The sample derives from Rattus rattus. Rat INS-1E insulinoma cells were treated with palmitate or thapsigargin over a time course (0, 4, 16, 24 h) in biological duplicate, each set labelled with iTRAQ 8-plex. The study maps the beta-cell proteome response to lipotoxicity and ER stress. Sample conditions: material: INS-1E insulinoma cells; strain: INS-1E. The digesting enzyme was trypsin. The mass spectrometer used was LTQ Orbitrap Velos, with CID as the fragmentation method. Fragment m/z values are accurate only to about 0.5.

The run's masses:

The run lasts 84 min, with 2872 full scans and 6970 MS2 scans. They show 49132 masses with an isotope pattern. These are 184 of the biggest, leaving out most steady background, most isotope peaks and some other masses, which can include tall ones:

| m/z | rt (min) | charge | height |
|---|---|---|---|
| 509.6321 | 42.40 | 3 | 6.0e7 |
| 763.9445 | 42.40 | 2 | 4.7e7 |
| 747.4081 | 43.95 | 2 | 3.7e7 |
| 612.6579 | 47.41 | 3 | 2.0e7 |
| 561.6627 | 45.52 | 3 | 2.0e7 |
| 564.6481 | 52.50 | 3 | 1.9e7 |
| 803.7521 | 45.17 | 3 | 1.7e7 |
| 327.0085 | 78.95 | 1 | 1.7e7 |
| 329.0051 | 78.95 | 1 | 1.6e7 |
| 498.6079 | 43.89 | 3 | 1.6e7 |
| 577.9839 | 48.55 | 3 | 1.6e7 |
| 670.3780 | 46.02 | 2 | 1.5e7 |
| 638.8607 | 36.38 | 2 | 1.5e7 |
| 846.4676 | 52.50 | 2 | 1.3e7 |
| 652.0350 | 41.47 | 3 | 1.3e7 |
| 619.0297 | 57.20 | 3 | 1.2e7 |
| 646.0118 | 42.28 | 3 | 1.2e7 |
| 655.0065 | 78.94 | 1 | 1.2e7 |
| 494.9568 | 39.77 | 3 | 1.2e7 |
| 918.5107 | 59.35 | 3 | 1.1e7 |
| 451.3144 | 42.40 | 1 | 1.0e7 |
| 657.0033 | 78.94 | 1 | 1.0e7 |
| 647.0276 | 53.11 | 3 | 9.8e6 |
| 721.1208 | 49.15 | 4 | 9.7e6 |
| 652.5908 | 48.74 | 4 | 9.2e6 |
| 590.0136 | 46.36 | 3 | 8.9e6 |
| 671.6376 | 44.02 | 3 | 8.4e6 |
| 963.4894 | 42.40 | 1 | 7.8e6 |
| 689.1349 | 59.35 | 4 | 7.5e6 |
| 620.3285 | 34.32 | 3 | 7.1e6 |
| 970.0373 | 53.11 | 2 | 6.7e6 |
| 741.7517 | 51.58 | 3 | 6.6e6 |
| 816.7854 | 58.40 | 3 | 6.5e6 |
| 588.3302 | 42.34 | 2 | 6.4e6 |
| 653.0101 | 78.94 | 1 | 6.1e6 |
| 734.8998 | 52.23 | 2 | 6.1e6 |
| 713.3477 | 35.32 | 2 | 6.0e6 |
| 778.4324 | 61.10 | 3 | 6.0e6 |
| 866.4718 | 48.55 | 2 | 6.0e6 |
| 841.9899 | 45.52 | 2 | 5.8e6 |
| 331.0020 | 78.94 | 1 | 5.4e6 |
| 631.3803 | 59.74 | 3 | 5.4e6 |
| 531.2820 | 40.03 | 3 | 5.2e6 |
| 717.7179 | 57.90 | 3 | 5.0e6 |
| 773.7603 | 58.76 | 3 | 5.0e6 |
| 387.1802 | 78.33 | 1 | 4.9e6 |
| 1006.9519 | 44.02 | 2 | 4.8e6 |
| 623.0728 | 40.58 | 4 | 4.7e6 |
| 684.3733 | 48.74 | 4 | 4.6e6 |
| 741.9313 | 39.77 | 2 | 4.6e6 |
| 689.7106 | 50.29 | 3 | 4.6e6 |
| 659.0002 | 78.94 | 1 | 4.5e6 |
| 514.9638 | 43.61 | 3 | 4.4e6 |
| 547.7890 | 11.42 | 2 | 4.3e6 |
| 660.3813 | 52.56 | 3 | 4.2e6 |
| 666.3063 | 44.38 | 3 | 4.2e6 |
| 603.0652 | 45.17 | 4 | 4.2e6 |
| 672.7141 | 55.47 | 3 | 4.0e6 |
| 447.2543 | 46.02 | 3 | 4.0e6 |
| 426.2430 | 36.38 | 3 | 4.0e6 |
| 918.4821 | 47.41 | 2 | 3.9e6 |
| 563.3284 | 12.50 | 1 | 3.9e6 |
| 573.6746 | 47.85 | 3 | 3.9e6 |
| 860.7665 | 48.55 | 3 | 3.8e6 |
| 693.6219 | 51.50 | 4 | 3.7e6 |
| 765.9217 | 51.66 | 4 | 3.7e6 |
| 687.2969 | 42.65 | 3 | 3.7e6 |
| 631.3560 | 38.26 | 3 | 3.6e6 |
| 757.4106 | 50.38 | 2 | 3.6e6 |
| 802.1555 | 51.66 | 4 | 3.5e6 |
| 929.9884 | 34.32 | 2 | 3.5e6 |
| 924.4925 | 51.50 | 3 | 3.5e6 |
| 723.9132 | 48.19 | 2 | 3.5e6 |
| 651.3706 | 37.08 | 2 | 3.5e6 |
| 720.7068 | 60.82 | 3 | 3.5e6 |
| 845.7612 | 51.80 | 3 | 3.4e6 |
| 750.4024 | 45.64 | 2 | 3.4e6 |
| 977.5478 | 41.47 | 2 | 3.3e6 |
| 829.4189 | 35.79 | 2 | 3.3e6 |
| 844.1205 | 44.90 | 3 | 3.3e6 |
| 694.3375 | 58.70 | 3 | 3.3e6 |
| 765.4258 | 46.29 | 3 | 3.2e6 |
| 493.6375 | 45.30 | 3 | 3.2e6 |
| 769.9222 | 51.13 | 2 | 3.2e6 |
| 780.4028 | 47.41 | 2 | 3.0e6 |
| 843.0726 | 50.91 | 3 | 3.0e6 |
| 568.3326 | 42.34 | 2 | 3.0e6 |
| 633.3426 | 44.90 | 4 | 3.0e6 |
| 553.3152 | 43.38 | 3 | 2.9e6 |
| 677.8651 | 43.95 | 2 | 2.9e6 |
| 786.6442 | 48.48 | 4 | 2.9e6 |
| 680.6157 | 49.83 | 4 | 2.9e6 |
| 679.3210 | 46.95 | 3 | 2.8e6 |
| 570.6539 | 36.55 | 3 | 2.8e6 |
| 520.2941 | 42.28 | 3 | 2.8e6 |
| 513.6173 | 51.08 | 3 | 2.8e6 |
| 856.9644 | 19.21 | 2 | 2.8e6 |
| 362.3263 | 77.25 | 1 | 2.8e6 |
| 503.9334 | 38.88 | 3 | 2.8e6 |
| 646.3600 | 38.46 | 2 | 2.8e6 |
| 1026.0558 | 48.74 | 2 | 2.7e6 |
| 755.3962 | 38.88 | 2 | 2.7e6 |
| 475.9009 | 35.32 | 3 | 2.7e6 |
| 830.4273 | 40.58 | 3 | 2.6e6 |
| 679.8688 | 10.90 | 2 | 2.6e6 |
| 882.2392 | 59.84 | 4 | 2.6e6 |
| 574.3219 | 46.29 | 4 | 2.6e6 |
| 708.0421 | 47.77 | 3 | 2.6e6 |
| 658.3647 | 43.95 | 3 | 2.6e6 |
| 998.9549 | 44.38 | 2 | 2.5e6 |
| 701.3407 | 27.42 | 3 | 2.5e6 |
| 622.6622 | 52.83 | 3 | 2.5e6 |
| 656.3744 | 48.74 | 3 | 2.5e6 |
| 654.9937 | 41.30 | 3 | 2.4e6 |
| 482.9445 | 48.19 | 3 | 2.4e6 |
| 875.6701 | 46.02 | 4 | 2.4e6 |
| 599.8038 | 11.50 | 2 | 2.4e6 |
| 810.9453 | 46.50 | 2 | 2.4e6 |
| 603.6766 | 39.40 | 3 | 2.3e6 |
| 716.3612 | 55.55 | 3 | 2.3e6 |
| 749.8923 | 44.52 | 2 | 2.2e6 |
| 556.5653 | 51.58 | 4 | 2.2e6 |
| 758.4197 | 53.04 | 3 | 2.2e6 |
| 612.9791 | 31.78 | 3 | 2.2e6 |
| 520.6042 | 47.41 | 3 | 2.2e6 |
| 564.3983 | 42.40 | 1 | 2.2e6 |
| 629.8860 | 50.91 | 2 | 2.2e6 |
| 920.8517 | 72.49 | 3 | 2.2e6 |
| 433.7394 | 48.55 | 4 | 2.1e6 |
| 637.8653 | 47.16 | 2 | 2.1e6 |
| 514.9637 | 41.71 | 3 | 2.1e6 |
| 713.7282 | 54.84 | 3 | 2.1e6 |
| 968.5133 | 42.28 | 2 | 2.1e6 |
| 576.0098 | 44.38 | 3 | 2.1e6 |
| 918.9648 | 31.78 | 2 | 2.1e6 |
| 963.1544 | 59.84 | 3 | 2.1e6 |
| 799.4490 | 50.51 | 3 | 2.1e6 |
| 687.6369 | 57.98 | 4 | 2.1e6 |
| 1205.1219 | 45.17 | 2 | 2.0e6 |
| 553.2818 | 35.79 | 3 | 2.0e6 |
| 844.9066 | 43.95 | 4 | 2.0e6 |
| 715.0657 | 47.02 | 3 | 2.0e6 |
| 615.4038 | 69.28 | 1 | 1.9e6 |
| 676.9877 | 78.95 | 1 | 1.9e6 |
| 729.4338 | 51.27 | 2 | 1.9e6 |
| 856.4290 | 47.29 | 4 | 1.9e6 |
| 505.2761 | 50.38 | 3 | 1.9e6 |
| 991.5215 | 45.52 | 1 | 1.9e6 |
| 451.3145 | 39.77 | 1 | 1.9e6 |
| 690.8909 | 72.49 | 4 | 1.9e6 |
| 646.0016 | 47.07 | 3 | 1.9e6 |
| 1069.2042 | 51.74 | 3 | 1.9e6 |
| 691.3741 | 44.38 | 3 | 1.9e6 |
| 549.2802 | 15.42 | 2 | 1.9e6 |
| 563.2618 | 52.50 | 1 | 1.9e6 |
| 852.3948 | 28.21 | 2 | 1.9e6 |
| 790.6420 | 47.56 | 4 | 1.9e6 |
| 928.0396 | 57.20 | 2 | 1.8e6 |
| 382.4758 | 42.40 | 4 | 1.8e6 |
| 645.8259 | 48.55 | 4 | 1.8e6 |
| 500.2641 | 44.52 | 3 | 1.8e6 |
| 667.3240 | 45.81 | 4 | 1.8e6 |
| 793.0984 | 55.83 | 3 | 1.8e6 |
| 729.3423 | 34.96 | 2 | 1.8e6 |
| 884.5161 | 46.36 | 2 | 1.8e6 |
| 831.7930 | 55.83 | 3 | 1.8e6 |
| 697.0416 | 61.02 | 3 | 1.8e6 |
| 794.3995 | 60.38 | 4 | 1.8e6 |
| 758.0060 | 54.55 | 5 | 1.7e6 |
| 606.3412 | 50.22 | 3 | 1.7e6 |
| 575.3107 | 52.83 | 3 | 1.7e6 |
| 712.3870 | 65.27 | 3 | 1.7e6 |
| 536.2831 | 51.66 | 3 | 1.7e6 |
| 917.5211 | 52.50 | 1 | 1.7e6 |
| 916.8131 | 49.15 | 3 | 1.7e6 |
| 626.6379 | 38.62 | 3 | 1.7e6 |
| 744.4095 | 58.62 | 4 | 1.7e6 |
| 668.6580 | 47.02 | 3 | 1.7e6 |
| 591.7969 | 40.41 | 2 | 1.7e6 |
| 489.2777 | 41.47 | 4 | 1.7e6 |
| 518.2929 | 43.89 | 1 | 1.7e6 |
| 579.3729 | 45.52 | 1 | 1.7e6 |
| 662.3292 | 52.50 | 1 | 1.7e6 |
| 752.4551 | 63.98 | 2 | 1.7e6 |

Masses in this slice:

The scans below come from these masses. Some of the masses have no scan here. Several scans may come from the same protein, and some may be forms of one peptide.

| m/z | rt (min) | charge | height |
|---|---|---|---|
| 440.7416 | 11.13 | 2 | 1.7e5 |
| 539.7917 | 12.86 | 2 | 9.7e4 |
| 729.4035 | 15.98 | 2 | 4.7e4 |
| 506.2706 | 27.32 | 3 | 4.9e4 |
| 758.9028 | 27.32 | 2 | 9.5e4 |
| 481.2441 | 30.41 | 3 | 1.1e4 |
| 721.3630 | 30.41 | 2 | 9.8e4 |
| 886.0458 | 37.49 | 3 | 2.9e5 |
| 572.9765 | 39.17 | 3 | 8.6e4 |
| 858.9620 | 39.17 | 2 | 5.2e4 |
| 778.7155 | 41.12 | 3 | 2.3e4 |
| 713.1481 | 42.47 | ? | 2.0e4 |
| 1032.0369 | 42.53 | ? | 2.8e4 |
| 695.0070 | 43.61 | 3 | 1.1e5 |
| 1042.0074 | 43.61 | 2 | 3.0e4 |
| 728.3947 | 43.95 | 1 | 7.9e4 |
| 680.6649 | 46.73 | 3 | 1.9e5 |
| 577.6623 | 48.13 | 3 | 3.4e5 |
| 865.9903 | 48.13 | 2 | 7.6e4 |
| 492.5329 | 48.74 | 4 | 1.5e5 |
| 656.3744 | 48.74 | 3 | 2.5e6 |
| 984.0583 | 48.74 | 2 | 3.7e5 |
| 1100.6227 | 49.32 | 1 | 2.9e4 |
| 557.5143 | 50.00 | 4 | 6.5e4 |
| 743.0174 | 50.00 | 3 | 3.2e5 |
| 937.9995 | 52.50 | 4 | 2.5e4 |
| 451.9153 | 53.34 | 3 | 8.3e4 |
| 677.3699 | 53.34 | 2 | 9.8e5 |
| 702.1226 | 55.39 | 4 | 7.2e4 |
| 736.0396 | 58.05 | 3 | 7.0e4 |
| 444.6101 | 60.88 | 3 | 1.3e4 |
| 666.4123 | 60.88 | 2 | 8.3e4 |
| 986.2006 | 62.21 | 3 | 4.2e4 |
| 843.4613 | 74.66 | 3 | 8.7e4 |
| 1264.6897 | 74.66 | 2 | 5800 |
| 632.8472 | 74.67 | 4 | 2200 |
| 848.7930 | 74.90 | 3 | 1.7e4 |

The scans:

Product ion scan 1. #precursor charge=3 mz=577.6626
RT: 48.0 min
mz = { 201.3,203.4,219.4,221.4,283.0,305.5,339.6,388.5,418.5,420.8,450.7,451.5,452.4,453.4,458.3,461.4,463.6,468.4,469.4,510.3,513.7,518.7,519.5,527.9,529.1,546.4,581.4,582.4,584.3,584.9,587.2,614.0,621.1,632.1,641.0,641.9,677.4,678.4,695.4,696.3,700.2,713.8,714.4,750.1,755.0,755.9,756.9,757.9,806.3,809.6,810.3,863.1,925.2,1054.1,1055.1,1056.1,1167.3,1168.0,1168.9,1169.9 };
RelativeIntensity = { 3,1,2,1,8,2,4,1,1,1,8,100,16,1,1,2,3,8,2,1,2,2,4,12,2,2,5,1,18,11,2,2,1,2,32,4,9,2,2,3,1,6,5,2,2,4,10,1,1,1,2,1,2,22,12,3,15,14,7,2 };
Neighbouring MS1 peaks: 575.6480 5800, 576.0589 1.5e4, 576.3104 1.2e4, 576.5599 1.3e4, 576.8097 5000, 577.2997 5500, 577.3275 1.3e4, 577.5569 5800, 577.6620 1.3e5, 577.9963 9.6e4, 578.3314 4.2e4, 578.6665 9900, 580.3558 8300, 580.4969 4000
Annotated peaks:
- 451.5: y1
- 641.0: b8^2
- 584.3: b7^2
- 452.4: y1 iso1
- 527.9: b6^2
- 677.4: y3
- 283.0: y2^2
- 468.4: b1
- 581.4: b2
- 463.6: b5^2
- 696.3: b3
- 546.4: y2-H2O
- 469.4: b1 iso1
- 582.4: b2 iso1
Leading candidate: [iTRAQ8plex]-YLDNDELLK[iTRAQ8plex] (prob. 99%)

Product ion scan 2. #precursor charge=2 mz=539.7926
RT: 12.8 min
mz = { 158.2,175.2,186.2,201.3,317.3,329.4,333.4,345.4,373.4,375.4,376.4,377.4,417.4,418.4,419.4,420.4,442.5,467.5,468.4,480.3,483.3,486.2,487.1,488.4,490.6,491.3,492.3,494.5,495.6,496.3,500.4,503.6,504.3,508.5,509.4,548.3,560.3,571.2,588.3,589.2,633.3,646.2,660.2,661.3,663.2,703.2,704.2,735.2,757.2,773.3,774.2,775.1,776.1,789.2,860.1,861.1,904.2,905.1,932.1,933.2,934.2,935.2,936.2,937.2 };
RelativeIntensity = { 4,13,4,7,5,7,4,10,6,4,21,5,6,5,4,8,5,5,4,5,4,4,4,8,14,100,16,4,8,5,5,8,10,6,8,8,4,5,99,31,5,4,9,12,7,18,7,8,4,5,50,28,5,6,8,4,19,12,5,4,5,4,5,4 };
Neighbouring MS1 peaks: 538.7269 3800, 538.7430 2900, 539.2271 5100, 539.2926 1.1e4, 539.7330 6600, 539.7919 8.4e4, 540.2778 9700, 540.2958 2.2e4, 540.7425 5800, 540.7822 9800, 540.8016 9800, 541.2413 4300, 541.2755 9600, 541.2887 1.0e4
Annotated peaks:
- 491.3: b2
- 588.3: y5
- 589.2: y5 iso1
- 376.4: b1
- 703.2: y6
- 492.3: b2 iso1
- 175.2: y1
- 661.3: b4
- 548.3: b3
- 704.2: y6 iso1
- 571.2: y5-NH3
- 377.4: b1 iso1
Leading candidate: [iTRAQ8plex]-ADGIQDR (prob. 95%)

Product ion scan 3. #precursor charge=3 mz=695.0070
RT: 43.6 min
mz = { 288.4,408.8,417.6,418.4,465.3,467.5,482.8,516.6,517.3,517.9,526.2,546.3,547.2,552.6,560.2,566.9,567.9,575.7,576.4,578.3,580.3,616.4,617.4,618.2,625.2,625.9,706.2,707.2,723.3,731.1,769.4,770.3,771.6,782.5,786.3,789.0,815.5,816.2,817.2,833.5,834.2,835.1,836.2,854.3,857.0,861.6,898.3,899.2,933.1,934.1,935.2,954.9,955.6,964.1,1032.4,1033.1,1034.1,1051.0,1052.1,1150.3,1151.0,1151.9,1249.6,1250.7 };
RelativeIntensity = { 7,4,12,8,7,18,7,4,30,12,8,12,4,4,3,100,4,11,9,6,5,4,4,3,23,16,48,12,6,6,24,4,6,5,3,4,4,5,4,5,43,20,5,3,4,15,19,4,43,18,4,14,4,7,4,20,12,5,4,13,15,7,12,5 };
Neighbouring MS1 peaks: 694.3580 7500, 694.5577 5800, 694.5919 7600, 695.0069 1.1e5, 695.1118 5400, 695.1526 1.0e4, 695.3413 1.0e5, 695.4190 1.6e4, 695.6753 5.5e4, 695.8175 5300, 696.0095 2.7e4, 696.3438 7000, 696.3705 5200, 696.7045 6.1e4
Annotated peaks:
- 566.9: b7-H2O^2
- 706.2: y5 or b3
- 834.2: y6
- 933.1: y7
- 769.4: b10^2
- 625.2: b8^2 or y10^2
- 835.1: y6 iso1
- 898.3: b12^2
- 467.5: y7^2
- 934.1: y7 iso1
- 954.9: b13^2
- 1150.3: b7
- 1249.6: b8
- 417.6: y6^2
- 546.3: y4
- 575.7: b7^2
- 578.3: b2
- 1250.7: b8 iso1
- 816.2: y6-H2O
- 547.2: y4 iso1
- 1032.4: y8
- 516.6: y8^2
Leading candidate: [iTRAQ8plex]-C[Carbamidomethyl]LQEESVVQC[Carbamidomethyl]EELR (prob. 99%)

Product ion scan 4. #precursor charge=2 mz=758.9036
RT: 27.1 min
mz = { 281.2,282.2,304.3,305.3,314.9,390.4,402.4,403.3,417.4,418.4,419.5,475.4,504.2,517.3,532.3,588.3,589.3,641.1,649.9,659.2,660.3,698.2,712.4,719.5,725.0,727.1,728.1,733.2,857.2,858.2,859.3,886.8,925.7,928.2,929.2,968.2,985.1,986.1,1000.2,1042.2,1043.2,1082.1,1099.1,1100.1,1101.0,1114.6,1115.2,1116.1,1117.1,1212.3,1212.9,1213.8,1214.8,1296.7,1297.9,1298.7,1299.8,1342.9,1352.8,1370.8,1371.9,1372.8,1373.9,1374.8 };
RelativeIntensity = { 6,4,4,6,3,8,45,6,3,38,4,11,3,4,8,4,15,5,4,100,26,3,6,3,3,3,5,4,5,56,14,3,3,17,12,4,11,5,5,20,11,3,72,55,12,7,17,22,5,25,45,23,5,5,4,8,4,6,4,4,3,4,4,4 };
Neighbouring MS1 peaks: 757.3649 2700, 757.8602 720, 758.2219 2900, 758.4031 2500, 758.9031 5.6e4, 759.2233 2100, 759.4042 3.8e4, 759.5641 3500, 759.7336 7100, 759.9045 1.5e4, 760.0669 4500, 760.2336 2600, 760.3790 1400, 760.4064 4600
Annotated peaks:
- 659.2: y6
- 1099.1: y12
- 858.2: b7
- 1100.1: y12 iso1
- 402.4: y3
- 418.4: b1
- 660.3: y6 iso1
- 1042.2: y11
- 928.2: y9
- 1115.2: b10
- 589.3: b4
- 859.3: b7 iso1
- 1043.2: y11 iso1
- 985.1: y10
- 475.4: b2
- 532.3: b3
- 403.3: y3 iso1
- 986.1: y10 iso1
- 1000.2: b9
- 641.1: y6-H2O
- 419.5: b1 iso1
- 968.2: y10-NH3
- 504.2: a3
Leading candidate: [iTRAQ8plex]-IGGGPGDAADVQR (prob. 99%)

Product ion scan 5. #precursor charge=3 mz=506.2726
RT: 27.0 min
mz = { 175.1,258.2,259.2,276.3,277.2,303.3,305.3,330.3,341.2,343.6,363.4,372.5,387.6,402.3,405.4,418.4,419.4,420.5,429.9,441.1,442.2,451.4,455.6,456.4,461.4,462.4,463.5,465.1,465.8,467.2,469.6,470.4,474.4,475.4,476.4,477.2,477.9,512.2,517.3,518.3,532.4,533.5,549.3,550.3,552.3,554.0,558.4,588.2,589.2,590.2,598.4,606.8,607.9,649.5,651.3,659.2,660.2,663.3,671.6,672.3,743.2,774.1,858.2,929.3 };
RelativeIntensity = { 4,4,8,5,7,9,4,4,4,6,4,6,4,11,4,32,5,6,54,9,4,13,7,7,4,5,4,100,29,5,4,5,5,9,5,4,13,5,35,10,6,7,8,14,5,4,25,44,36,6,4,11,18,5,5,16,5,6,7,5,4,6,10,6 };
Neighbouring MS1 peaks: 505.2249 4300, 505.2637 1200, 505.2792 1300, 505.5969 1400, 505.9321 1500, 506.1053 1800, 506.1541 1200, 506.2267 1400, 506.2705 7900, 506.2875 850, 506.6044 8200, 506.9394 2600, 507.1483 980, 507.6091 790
Same neutral mass as scan 4, at another charge and at about the same time. Shared peaks include that scan's b1, b2, b3, y3 and y6.
Annotated peaks:
- 465.1: y9^2 or b8^2
- 429.9: b7^2
- 588.2: y5
- 517.3: y4
- 418.4: b1
- 558.4: b10^2
- 607.9: b11^2
- 659.2: y6
- 550.3: y12^2
- 402.3: y3
- 518.3: y4 iso1
- 475.4: b2
- 303.3: y2
- 532.4: b3
- 660.2: y6 iso1
- 419.4: b1 iso1
- 387.6: y7^2
- 330.3: y6^2
- 175.1: y1
Leading candidate: [iTRAQ8plex]-IGGGPGDAADVQR (prob. 99%)

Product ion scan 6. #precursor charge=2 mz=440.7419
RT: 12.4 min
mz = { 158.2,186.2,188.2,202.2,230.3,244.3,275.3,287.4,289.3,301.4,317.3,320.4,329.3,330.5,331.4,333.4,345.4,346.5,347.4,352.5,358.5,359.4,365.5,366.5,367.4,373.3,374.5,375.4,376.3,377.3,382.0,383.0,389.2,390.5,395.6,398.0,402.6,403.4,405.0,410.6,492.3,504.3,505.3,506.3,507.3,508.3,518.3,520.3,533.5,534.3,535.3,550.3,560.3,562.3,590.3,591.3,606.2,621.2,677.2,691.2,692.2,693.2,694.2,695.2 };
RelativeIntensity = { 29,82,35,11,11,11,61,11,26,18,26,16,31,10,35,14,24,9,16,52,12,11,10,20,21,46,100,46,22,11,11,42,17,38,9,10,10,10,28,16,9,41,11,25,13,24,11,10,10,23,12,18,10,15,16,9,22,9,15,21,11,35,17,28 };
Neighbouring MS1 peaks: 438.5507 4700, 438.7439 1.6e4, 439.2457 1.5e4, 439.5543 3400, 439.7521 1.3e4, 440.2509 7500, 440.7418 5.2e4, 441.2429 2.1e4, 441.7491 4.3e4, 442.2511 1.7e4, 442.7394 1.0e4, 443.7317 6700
Annotated peaks: none
Leading candidate: not identified

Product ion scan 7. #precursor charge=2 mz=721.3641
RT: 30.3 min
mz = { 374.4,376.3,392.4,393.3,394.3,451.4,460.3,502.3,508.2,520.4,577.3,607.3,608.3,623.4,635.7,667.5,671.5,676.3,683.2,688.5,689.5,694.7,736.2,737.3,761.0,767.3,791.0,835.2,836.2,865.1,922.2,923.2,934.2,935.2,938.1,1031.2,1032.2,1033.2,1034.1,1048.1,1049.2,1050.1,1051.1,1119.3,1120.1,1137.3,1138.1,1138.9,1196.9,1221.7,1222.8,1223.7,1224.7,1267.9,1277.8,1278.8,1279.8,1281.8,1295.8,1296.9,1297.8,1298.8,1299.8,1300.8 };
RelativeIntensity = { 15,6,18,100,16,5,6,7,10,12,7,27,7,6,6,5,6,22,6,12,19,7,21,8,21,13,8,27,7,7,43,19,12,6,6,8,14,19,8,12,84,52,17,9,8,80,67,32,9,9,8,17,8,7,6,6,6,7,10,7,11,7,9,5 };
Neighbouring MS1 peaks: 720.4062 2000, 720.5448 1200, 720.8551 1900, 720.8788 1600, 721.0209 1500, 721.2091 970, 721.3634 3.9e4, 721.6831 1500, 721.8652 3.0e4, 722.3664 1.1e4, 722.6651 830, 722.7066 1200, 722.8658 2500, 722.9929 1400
Annotated peaks:
- 393.3: y3
- 1049.2: b7
- 922.2: y8
- 835.2: b5
- 607.3: y5
- 736.2: y6
- 923.2: y8 iso1
- 394.3: y3 iso1
- 1032.2: b7-NH3 or y9-H2O
- 520.4: b2
- 934.2: b6
- 508.2: y4
- 737.3: y6 iso1
- 608.3: y5 iso1
- 836.2: b5 iso1
- 865.1: y7
- 502.3: b2-H2O
- 577.3: b3
- 935.2: b6 iso1
Leading candidate: [iTRAQ8plex]-SQGEEVDFAR (prob. 99%)

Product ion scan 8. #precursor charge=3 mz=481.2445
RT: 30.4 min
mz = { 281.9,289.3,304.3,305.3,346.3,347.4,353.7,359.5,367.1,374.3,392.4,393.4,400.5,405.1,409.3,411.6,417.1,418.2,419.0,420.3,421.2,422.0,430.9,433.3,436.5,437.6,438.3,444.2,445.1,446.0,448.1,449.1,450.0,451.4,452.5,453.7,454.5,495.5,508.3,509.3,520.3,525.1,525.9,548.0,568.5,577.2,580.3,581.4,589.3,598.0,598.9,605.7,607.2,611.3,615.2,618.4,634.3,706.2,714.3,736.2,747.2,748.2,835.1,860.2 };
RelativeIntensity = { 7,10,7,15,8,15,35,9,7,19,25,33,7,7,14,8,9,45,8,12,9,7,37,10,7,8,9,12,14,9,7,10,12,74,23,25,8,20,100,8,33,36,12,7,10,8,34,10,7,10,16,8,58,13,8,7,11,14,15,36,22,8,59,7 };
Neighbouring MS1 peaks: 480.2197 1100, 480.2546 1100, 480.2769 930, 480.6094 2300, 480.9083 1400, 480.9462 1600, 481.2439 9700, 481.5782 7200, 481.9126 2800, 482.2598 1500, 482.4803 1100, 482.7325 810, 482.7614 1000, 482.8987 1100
Same neutral mass as scan 7, at another charge and at about the same time. The peaks in common include scan 7's b2, b3, b5, y3, y4, y5 and y6.
Annotated peaks:
- 508.3: y4
- 835.1: b5
- 607.2: y5
- 418.2: b5^2
- 525.1: b7^2
- 736.2: y6
- 393.4: y3
- 520.3: b2
- 392.4: b1
- 598.9: b8^2
- 706.2: b4
- 634.3: b9^2
- 433.3: y7^2
- 509.3: y4 iso1
- 577.2: b3
- 589.3: y5-H2O
- 304.3: y5^2
Leading candidate: [iTRAQ8plex]-SQGEEVDFAR (prob. 99%)

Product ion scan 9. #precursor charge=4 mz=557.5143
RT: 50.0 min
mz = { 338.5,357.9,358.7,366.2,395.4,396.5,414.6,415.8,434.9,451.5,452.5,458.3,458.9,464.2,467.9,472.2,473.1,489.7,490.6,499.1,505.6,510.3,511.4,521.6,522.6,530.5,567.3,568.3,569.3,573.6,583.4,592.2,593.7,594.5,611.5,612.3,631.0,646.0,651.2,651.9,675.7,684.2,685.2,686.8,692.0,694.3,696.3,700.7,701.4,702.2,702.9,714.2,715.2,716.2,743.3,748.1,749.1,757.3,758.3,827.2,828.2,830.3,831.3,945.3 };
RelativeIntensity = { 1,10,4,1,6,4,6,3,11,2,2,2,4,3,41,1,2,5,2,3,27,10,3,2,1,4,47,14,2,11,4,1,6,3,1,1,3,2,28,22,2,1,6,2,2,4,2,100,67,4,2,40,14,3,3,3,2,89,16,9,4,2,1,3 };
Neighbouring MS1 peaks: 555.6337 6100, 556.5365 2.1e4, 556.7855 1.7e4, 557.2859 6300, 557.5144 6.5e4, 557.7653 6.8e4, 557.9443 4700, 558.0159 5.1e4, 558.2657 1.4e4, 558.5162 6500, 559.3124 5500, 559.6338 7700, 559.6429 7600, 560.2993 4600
Annotated peaks:
- 700.7: b10^2
- 757.3: b11^2
- 701.4: b4
- 567.3: y5
- 714.2: y6
- 651.2: b9^2 or y11^2
- 568.3: y5 iso1
- 715.2: y6 iso1
- 510.3: y4
- 357.9: y6^2
- 827.2: y15-H2O^2 or y7
- 395.4: y3
- 702.2: b4 iso1
- 511.4: y4 iso1
- 830.3: b5
- 831.3: b5 iso1
Leading candidate: [iTRAQ8plex]-HDGSEPC[Carbamidomethyl]VDVLFGDGYR (prob. 99%)

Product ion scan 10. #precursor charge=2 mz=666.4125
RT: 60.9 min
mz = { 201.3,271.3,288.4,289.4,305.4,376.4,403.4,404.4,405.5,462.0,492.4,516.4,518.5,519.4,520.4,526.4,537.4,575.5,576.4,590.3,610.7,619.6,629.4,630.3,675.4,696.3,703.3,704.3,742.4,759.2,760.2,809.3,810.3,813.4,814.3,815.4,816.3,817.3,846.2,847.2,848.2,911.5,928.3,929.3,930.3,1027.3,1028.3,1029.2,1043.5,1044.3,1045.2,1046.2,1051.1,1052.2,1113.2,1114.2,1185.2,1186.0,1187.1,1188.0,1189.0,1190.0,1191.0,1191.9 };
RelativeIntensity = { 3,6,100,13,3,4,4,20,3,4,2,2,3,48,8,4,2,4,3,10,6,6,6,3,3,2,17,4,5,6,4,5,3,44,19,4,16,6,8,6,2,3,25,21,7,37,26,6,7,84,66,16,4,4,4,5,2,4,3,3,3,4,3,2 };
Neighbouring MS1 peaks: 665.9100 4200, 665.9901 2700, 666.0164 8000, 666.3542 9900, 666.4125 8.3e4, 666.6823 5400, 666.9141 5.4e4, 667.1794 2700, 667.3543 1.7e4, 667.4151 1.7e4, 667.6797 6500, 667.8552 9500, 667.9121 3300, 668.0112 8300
Annotated peaks:
- 288.4: y2
- 1044.3: b7
- 1045.2: b7 iso1
- 519.4: b2
- 813.4: y7
- 928.3: y8
- 404.4: b1
- 814.3: y7 iso1
- 703.3: b4
- 816.3: b5
- 590.3: b3
- 520.4: b2 iso1
- 629.4: y5
- 817.3: b5 iso1
- 742.4: y6
- 704.3: b4 iso1
- 405.5: b1 iso1
- 675.4: a4
Leading candidate: [iTRAQ8plex]-VDALLIDLR (prob. 99%)

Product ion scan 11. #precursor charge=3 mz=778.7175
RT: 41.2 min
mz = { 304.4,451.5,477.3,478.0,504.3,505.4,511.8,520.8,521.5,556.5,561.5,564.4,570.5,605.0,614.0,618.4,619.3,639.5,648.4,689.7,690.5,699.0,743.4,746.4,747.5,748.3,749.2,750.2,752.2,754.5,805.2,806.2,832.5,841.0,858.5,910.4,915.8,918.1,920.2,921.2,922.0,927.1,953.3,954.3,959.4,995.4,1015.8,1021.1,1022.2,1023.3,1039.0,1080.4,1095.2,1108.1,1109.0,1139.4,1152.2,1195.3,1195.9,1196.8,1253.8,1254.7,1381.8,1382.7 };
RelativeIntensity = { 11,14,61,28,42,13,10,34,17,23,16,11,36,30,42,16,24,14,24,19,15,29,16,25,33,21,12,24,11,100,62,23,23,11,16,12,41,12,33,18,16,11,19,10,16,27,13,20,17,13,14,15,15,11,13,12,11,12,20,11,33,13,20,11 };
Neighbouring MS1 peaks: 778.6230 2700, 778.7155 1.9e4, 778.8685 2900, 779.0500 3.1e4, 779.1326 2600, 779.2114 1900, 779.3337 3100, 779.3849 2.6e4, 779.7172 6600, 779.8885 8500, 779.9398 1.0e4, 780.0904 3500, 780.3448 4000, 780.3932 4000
Annotated peaks:
- 805.2: y7
- 477.3: b5^2
- 614.0: b8^2
- 504.3: y4
- 915.8: b14^2
- 570.5: b7^2
- 520.8: b6^2
- 920.2: y8
- 699.0: b10-H2O^2
- 619.3: y5
- 806.2: y7 iso1
- 953.3: b5
- 921.2: y8 iso1
- 959.4: b15^2
- 858.5: b13^2
- 1080.4: b17^2
- 505.4: y4 iso1
- 1015.8: b16^2
- 1139.4: b7
- 1195.3: y11
- 954.3: b5 iso1
Leading candidate: [iTRAQ8plex]-TRLYDSVSSTDGEDSLER (prob. 99%)

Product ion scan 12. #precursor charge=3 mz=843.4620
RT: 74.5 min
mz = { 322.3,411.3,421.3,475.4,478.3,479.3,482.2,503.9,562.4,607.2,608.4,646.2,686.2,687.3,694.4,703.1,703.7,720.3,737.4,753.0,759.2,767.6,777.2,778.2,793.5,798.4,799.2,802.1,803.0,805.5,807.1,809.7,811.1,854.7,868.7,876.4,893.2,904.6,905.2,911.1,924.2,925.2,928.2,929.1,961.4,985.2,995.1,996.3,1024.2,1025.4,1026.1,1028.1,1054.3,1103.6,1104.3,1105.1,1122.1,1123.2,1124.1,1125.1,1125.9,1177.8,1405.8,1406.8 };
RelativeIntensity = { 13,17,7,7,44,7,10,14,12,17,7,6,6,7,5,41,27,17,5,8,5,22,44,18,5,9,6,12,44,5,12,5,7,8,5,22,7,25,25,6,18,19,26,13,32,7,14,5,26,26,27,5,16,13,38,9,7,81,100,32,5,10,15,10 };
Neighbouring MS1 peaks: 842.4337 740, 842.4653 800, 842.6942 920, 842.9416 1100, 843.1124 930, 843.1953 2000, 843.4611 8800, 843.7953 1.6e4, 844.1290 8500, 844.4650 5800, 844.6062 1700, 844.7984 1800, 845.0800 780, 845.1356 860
Annotated peaks:
- 1123.2: b8
- 803.0: b13^2
- 478.3: y4
- 777.2: y7
- 1104.3: b19^2
- 961.4: b16^2
- 703.7: y13^2
- 1026.1: b17^2
- 1024.2: b7
- 904.6: b15^2
- 876.4: b14^2
- 767.6: b12^2
- 778.2: y7 iso1
- 924.2: y8
- 607.2: y5
- 720.3: y6
- 1054.3: b18^2
- 995.1: y9
- 562.4: b8^2 or y10^2
- 1177.8: b20^2
- 753.0: y14^2
- 479.3: y4 iso1
- 608.4: y5 iso1
- 421.3: y3
- 893.2: b6-H2O
- 911.1: b6
- 759.2: y7-H2O
- 996.3: y9 iso1
Leading candidate: [iTRAQ8plex]-AVFSDSLVPALEAFGLEGVFR (prob. 99%)

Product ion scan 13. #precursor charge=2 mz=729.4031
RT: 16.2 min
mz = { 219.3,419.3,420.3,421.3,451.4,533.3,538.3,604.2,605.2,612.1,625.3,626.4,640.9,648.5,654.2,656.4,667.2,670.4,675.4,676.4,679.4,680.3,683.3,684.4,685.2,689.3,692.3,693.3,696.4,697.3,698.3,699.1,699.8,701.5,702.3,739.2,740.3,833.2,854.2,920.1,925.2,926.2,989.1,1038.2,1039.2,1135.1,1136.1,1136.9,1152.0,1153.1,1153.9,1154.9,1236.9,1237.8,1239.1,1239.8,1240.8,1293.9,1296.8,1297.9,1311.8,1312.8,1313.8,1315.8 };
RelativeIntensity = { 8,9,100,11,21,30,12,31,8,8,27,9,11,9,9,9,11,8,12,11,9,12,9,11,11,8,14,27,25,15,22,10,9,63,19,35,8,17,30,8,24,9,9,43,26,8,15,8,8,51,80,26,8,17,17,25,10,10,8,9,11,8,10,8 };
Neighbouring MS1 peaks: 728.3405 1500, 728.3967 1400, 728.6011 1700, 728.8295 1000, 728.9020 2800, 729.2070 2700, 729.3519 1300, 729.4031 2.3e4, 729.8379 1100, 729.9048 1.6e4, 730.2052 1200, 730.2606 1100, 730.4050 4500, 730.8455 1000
Annotated peaks:
- 420.3: b1
- 1038.2: y7
- 739.2: y4
- 604.2: b3
- 533.3: b2
- 854.2: y5
- 625.3: y3
- 1039.2: y7 iso1
- 925.2: y6
- 451.4: y1
- 833.2: b5
- 538.3: y2
- 421.3: b1 iso1
- 626.4: y3 iso1
- 926.2: y6 iso1
- 605.2: b3 iso1
- 740.3: y4 iso1
- 920.1: b6
Leading candidate: [iTRAQ8plex]-DLAN[Deamidated]NSSK[iTRAQ8plex] (prob. 55%); [iTRAQ8plex]-DLANN[Deamidated]SSK[iTRAQ8plex] (prob. 40%)
The doubt is over which residue is modified.

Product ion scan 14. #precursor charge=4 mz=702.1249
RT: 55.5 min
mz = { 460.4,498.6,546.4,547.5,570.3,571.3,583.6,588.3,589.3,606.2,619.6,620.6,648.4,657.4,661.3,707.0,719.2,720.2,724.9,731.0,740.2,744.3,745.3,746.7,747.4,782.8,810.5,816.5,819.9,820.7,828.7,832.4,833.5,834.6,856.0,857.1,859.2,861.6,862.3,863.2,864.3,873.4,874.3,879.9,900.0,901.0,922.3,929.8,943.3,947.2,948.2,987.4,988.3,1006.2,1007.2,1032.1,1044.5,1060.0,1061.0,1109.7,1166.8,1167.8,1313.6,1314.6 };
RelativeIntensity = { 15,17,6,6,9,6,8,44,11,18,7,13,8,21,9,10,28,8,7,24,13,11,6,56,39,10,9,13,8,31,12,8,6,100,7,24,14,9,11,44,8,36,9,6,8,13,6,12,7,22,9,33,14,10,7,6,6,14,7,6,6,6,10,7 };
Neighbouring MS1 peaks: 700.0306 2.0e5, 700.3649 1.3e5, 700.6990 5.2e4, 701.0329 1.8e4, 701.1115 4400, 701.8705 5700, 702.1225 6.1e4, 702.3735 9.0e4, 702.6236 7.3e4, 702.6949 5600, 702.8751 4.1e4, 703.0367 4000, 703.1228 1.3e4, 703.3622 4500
Annotated peaks:
- 746.7: b8^2
- 588.3: y5
- 873.4: y12^2
- 987.4: y14^2
- 820.7: b9^2
- 719.2: b4
- 947.2: b6
- 657.4: y11^2
- 606.2: b3
- 460.4: y4
- 1060.0: b13^2
- 859.2: y8
- 929.8: y13^2
- 589.3: y5 iso1
- 744.3: y7
- 1313.6: y11
- 570.3: y5-H2O
- 948.2: b6 iso1
- 583.6: y10^2
- 720.2: b4 iso1
- 832.4: b5
- 1314.6: y11 iso1
- 1109.7: b14^2
- 745.3: y7 iso1
Leading candidate: [iTRAQ8plex]-ADDILDLK[iTRAQ8plex]FC[Carbamidomethyl]M[Oxidation]DGVQTALR (prob. 99%)

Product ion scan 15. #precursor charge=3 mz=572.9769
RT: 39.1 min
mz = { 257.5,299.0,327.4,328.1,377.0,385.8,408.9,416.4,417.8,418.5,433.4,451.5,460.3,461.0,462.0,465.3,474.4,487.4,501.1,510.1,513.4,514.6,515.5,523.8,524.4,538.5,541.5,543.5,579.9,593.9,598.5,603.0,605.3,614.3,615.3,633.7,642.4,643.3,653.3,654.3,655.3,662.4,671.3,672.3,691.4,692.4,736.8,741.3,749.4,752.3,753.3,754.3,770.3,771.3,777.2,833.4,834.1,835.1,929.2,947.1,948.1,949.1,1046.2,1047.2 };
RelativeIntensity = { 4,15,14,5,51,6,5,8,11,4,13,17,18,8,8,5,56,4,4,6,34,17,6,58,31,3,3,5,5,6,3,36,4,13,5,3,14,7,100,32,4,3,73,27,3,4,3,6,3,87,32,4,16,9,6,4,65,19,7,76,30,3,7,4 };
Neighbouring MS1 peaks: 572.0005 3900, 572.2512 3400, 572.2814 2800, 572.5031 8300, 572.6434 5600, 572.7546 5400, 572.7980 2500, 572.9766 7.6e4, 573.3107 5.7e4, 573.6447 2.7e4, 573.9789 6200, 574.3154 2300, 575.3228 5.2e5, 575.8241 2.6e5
Annotated peaks:
- 947.1: b7
- 671.3: y7
- 834.1: b6
- 523.8: b8^2
- 474.4: b7^2
- 603.0: b10^2
- 513.4: y5
- 948.1: b7 iso1
- 672.3: y7 iso1
- 835.1: b6 iso1
- 770.3: y8
- 642.4: b11-H2O^2
- 327.4: y7-H2O^2
- 614.3: y6 or y13^2
- 433.4: y9-H2O^2 or b1
- 417.8: b6^2
- 771.3: y8 iso1
- 385.8: y8^2
- 777.2: b5
- 662.4: b4
Leading candidate: [iTRAQ8plex]-QGDGDGLVGTPGLAR (prob. 99%)

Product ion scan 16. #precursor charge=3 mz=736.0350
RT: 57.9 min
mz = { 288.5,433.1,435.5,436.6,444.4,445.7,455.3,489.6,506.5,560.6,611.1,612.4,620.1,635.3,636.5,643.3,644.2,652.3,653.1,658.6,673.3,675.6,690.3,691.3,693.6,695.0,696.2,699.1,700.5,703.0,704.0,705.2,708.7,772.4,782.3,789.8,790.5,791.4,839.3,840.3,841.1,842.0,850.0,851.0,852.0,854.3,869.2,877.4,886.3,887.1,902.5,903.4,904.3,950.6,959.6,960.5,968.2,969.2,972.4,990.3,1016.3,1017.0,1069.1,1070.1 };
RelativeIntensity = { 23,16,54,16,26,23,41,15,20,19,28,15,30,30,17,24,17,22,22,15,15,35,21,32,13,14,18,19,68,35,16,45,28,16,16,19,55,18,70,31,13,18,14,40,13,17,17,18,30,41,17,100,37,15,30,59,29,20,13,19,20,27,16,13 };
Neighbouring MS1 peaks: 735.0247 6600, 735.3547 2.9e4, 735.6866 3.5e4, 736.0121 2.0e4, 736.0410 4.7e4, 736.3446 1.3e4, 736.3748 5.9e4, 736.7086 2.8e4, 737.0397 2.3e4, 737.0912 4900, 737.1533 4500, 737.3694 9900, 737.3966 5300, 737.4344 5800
Annotated peaks:
- 903.4: b6
- 839.3: y7
- 790.5: b5
- 851.0: b13^2
- 904.3: b6 iso1
- 691.3: b4
- 840.3: y7 iso1
- 620.1: b9^2
- 635.3: y5
- 886.3: b14^2
- 968.2: y8
- 708.7: y12^2
- 652.3: y11^2
- 969.2: y8 iso1
- 990.3: b7
- 842.0: b13-H2O^2
- 791.4: b5 iso1
- 772.4: b5-H2O
- 782.3: y6
- 673.3: b4-H2O
Leading candidate: [iTRAQ8plex]-ALDSVISM[Oxidation]TEGM[Oxidation]EAFLR (prob. 99%)

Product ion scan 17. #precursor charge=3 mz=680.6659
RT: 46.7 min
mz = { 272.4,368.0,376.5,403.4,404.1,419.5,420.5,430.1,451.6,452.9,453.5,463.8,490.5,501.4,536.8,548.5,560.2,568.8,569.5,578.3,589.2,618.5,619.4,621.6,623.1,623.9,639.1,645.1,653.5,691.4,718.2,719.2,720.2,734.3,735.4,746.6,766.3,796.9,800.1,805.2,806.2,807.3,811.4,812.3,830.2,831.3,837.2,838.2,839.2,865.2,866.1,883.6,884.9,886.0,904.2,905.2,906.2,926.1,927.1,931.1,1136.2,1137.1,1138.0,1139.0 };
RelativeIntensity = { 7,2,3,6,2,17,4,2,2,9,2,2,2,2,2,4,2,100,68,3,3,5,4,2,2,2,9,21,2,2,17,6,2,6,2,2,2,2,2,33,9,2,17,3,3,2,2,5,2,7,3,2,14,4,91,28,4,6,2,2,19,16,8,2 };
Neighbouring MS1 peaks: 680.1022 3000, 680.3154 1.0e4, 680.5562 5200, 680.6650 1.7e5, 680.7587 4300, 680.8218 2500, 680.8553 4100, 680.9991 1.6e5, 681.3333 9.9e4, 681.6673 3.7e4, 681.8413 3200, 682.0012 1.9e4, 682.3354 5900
Annotated peaks:
- 568.8: y9^2
- 904.2: b6
- 805.2: b5
- 905.2: b6 iso1
- 645.1: y11-H2O^2 or y11-NH3^2
- 1136.2: y9
- 811.4: b12^2
- 1137.1: y9 iso1
- 884.9: b13^2
- 452.9: b6^2
- 806.2: b5 iso1
- 734.3: b4
- 926.1: y7
- 735.4: b4 iso1
- 927.1: y7 iso1
Leading candidate: [iTRAQ8plex]-ANEDAVPLC[Carbamidomethyl]M[Oxidation]AEFPR (prob. 99%)

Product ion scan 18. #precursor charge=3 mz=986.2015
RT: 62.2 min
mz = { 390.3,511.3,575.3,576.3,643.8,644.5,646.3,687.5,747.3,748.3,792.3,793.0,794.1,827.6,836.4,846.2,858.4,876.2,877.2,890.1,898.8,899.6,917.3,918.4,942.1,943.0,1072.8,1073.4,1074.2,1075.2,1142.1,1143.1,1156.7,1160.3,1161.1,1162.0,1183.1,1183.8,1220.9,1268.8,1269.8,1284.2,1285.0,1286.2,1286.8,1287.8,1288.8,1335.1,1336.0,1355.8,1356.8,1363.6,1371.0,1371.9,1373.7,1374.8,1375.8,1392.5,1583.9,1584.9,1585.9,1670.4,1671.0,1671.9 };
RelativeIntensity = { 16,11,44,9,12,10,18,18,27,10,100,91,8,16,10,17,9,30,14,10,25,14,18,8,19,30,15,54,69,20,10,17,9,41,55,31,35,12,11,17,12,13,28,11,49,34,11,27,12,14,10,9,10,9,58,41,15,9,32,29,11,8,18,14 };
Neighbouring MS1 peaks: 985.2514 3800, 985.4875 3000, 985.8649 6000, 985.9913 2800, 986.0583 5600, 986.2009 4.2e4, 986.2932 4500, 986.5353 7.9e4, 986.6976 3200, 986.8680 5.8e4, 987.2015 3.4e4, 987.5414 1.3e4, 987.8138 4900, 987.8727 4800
Annotated peaks:
- 792.3: b13^2
- 1373.7: y14
- 1073.4: b8
- 1286.8: y13
- 575.3: y6
- 1374.8: y14 iso1
- 1287.8: y13 iso1
- 1583.9: b13
- 876.2: y9
- 943.0: y19^2
- 1584.9: b13 iso1
- 747.3: y8
- 1335.1: b24^2
- 898.8: y18^2
- 646.3: y7
- 687.5: y14^2
- 1671.0: b14
- 390.3: y4 or a1
- 877.2: y9 iso1
- 1671.9: b14 iso1
- 1284.2: b23^2
- 643.8: y13^2
- 748.3: y8 iso1
- 836.4: b14^2
- 890.1: y18-H2O^2
- 1363.6: b25^2
- 858.4: y9-H2O
Leading candidate: [iTRAQ8plex]-LADLEAGVSPLNVSPSILETAGQTGGR (prob. 99%)

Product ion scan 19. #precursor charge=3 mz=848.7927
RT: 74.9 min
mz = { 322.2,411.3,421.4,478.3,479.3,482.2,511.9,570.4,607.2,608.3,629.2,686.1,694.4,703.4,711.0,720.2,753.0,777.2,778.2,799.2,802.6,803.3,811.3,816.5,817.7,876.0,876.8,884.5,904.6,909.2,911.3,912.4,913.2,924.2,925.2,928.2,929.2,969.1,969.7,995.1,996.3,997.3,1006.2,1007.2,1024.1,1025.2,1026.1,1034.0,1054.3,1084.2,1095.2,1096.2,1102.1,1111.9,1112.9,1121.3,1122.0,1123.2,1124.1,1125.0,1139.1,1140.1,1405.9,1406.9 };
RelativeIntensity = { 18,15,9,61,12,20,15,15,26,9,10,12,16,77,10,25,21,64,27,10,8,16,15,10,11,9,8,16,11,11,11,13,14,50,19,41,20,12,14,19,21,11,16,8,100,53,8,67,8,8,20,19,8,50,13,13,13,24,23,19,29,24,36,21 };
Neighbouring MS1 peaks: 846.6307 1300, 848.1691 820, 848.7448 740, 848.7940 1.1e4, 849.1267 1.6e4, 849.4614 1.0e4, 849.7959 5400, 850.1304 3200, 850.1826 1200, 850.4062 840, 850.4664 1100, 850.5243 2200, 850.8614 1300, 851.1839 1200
Annotated peaks: none
Leading candidate: no reliable match

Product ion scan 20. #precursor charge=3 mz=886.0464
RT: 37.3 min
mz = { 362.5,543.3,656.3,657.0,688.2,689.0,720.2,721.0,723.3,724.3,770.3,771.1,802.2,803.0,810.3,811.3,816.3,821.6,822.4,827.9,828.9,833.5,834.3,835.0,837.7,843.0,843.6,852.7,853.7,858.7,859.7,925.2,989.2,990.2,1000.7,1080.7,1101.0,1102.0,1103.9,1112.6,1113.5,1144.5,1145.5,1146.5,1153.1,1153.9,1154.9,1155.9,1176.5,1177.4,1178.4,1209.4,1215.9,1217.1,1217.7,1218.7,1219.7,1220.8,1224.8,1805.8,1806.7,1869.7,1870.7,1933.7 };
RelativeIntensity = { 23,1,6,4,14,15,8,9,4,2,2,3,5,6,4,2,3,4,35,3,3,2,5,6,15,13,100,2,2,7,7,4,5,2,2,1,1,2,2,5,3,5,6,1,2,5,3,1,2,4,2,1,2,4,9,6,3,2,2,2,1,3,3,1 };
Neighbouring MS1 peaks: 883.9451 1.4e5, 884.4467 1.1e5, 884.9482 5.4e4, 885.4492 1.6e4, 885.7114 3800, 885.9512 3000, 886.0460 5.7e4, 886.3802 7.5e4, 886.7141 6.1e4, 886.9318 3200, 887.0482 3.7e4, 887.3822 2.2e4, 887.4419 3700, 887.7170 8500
Annotated peaks:
- 362.5: y6^2
- 720.2: y12^2
- 989.2: b6
- 834.3: y14^2
- 925.2: y8
- 723.3: y6
- 990.2: b6 iso1
- 724.3: y6 iso1
Leading candidate: [iTRAQ8plex]-SM[Oxidation]GYDDLDYGM[Dioxidation]MSDYGTARR (prob. 20%); [iTRAQ8plex]-SM[Oxidation]GYDDLDYGMM[Dioxidation]SDYGTARR (prob. 15%)
The doubt is over which residue is modified.

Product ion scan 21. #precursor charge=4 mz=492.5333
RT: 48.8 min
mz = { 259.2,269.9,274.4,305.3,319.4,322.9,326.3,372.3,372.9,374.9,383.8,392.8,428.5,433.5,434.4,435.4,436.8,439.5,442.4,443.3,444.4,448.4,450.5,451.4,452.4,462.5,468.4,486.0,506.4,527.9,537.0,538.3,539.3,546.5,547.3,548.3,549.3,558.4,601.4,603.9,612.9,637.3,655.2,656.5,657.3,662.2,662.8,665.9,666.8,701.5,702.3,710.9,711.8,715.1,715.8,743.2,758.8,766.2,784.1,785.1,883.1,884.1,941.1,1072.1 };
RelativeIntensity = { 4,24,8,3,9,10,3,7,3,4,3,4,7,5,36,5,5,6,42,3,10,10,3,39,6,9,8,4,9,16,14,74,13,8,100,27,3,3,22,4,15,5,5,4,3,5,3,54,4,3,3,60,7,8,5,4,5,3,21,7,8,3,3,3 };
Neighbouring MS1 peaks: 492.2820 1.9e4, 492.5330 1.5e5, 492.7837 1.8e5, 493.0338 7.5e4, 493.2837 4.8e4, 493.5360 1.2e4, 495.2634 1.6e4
Annotated peaks:
- 547.3: b2
- 538.3: y2
- 710.9: y10^2
- 665.9: b9^2
- 451.4: y1
- 434.4: b1
- 269.9: y2^2
- 601.4: b8^2
- 527.9: b7-H2O^2
- 612.9: y8^2
- 537.0: b7^2
- 539.3: y2 iso1
- 322.9: b3^2
- 448.4: y5^2
- 319.4: y3^2
- 452.4: y1 iso1
- 637.3: y3
- 435.4: b1 iso1
Leading candidate: [iTRAQ8plex]-EIPVESIEEVSK[iTRAQ8plex] (prob. 99%)

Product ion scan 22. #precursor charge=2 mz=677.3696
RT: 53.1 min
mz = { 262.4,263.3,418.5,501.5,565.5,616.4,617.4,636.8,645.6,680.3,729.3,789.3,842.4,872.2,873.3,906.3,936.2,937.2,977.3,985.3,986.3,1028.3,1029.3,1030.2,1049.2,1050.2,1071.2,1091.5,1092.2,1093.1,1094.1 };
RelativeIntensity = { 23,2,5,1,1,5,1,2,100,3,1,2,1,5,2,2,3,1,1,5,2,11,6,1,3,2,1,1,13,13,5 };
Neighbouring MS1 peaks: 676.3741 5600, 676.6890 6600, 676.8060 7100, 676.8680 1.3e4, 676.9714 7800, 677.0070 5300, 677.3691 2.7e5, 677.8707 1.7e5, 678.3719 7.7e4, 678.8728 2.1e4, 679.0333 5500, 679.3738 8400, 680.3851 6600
Annotated peaks:
- 262.4: y2
- 1092.2: b7
- 680.3: b3
- 936.2: y8
- 937.2: y8 iso1
Leading candidate: [iTRAQ8plex]-LM[Oxidation]DLLADSR (prob. 99%)

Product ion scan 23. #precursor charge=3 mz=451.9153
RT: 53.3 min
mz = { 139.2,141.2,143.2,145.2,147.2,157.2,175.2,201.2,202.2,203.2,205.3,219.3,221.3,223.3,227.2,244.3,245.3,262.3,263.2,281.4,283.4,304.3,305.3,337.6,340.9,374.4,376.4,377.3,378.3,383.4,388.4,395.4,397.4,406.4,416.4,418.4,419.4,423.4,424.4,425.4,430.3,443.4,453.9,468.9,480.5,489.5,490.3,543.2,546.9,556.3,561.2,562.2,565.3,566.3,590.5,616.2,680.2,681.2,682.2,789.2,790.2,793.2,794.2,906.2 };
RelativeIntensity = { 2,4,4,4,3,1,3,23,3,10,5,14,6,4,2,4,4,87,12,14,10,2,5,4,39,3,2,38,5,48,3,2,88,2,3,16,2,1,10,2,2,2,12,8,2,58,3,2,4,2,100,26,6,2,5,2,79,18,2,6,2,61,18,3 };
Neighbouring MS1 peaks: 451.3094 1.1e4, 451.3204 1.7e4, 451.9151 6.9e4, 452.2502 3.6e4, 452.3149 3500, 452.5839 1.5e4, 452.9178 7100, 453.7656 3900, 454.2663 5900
Annotated peaks:
- 561.2: y5
- 397.4: b4^2
- 262.3: y2
- 680.2: b3
- 793.2: b4
- 489.5: b6^2
- 340.9: b3^2
- 377.3: y3
- 562.2: y5 iso1
- 794.2: b4 iso1
- 681.2: b3 iso1
- 418.4: b1
- 281.4: y5^2
- 453.9: b5^2
- 283.4: b2^2
- 468.9: y8^2
- 565.3: b2
- 590.5: b8^2
- 378.3: y3 iso1
- 546.9: b7^2
- 337.6: y6^2
- 175.2: y1
- 543.2: y5-H2O
- 395.4: y7^2
- 419.4: b1 iso1
- 566.3: b2 iso1
Leading candidate: [iTRAQ8plex]-LM[Oxidation]DLLADSR (prob. 99%)

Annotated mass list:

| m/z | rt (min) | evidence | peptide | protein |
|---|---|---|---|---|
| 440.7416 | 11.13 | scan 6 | not assigned | - |
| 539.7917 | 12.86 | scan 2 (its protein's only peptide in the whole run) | [iTRAQ8plex]-ADGIQDR | Snx18 (rests on one peptide) |
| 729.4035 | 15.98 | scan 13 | [iTRAQ8plex]-DLAN[Deamidated]NSSK[iTRAQ8plex] (site uncertain) | Hadha |
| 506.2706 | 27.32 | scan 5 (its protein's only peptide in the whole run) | [iTRAQ8plex]-IGGGPGDAADVQR | Rps6kb2 (rests on one peptide) |
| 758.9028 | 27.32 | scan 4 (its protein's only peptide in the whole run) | [iTRAQ8plex]-IGGGPGDAADVQR | Rps6kb2 (rests on one peptide) |
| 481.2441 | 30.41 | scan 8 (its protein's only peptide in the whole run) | [iTRAQ8plex]-SQGEEVDFAR | Ddah1 (rests on one peptide) |
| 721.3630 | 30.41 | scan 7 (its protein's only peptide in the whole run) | [iTRAQ8plex]-SQGEEVDFAR | Ddah1 (rests on one peptide) |
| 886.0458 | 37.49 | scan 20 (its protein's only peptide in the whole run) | [iTRAQ8plex]-SM[Oxidation]GYDDLDYGM[Dioxidation]MSDYGTARR (only a guess) | Ctnnd1, if the peptide is right (rests on one peptide) |
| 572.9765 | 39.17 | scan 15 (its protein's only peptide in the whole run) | [iTRAQ8plex]-QGDGDGLVGTPGLAR | Plekhm2 (rests on one peptide) |
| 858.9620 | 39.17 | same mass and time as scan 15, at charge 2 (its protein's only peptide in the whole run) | [iTRAQ8plex]-QGDGDGLVGTPGLAR | Plekhm2 (rests on one peptide) |
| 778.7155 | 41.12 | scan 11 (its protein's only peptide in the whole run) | [iTRAQ8plex]-TRLYDSVSSTDGEDSLER | Ppp1r9a (rests on one peptide) |
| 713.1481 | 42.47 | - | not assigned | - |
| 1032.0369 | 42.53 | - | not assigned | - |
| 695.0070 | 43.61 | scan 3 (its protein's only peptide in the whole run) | [iTRAQ8plex]-C[Carbamidomethyl]LQEESVVQC[Carbamidomethyl]EELR | Gcc2 (rests on one peptide) |
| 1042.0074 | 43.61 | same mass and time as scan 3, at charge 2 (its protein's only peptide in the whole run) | [iTRAQ8plex]-C[Carbamidomethyl]LQEESVVQC[Carbamidomethyl]EELR | Gcc2 (rests on one peptide) |
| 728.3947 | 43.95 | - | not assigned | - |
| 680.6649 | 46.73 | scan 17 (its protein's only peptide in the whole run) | [iTRAQ8plex]-ANEDAVPLC[Carbamidomethyl]M[Oxidation]AEFPR | Fto (rests on one peptide) |
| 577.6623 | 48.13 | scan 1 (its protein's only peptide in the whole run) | [iTRAQ8plex]-YLDNDELLK[iTRAQ8plex] | Zfp598 (rests on one peptide) |
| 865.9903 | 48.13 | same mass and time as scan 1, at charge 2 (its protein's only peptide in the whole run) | [iTRAQ8plex]-YLDNDELLK[iTRAQ8plex] | Zfp598 (rests on one peptide) |
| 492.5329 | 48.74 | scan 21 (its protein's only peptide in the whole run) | [iTRAQ8plex]-EIPVESIEEVSK[iTRAQ8plex] | Oga (rests on one peptide) |
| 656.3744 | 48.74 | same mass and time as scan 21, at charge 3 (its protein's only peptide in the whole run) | [iTRAQ8plex]-EIPVESIEEVSK[iTRAQ8plex] | Oga (rests on one peptide) |
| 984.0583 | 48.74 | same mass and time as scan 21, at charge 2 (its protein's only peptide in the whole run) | [iTRAQ8plex]-EIPVESIEEVSK[iTRAQ8plex] | Oga (rests on one peptide) |
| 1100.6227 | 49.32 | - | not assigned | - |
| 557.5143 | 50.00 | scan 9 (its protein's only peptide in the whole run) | [iTRAQ8plex]-HDGSEPC[Carbamidomethyl]VDVLFGDGYR | Mrpl53 (rests on one peptide) |
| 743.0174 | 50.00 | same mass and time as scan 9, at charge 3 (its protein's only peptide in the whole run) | [iTRAQ8plex]-HDGSEPC[Carbamidomethyl]VDVLFGDGYR | Mrpl53 (rests on one peptide) |
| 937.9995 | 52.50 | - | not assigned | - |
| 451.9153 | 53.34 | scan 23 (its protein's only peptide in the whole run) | [iTRAQ8plex]-LM[Oxidation]DLLADSR | Uso1 (rests on one peptide) |
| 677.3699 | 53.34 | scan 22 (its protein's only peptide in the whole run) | [iTRAQ8plex]-LM[Oxidation]DLLADSR | Uso1 (rests on one peptide) |
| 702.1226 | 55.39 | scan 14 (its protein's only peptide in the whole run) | [iTRAQ8plex]-ADDILDLK[iTRAQ8plex]FC[Carbamidomethyl]M[Oxidation]DGVQTALR | Cog4 (rests on one peptide) |
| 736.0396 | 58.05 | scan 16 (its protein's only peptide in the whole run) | [iTRAQ8plex]-ALDSVISM[Oxidation]TEGM[Oxidation]EAFLR | Virma (rests on one peptide) |
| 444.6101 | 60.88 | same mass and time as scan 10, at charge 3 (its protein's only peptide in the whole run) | [iTRAQ8plex]-VDALLIDLR | Med6 (rests on one peptide) |
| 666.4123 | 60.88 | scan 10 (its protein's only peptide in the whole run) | [iTRAQ8plex]-VDALLIDLR | Med6 (rests on one peptide) |
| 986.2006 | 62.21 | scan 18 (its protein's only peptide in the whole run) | [iTRAQ8plex]-LADLEAGVSPLNVSPSILETAGQTGGR | Rab11fip1 (rests on one peptide) |
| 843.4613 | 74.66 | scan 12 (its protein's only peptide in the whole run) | [iTRAQ8plex]-AVFSDSLVPALEAFGLEGVFR | Pde12 (rests on one peptide) |
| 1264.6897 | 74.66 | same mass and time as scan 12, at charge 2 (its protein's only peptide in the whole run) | [iTRAQ8plex]-AVFSDSLVPALEAFGLEGVFR | Pde12 (rests on one peptide) |
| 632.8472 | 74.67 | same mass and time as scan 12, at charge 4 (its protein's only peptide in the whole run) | [iTRAQ8plex]-AVFSDSLVPALEAFGLEGVFR | Pde12 (rests on one peptide) |
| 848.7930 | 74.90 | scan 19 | not assigned | - |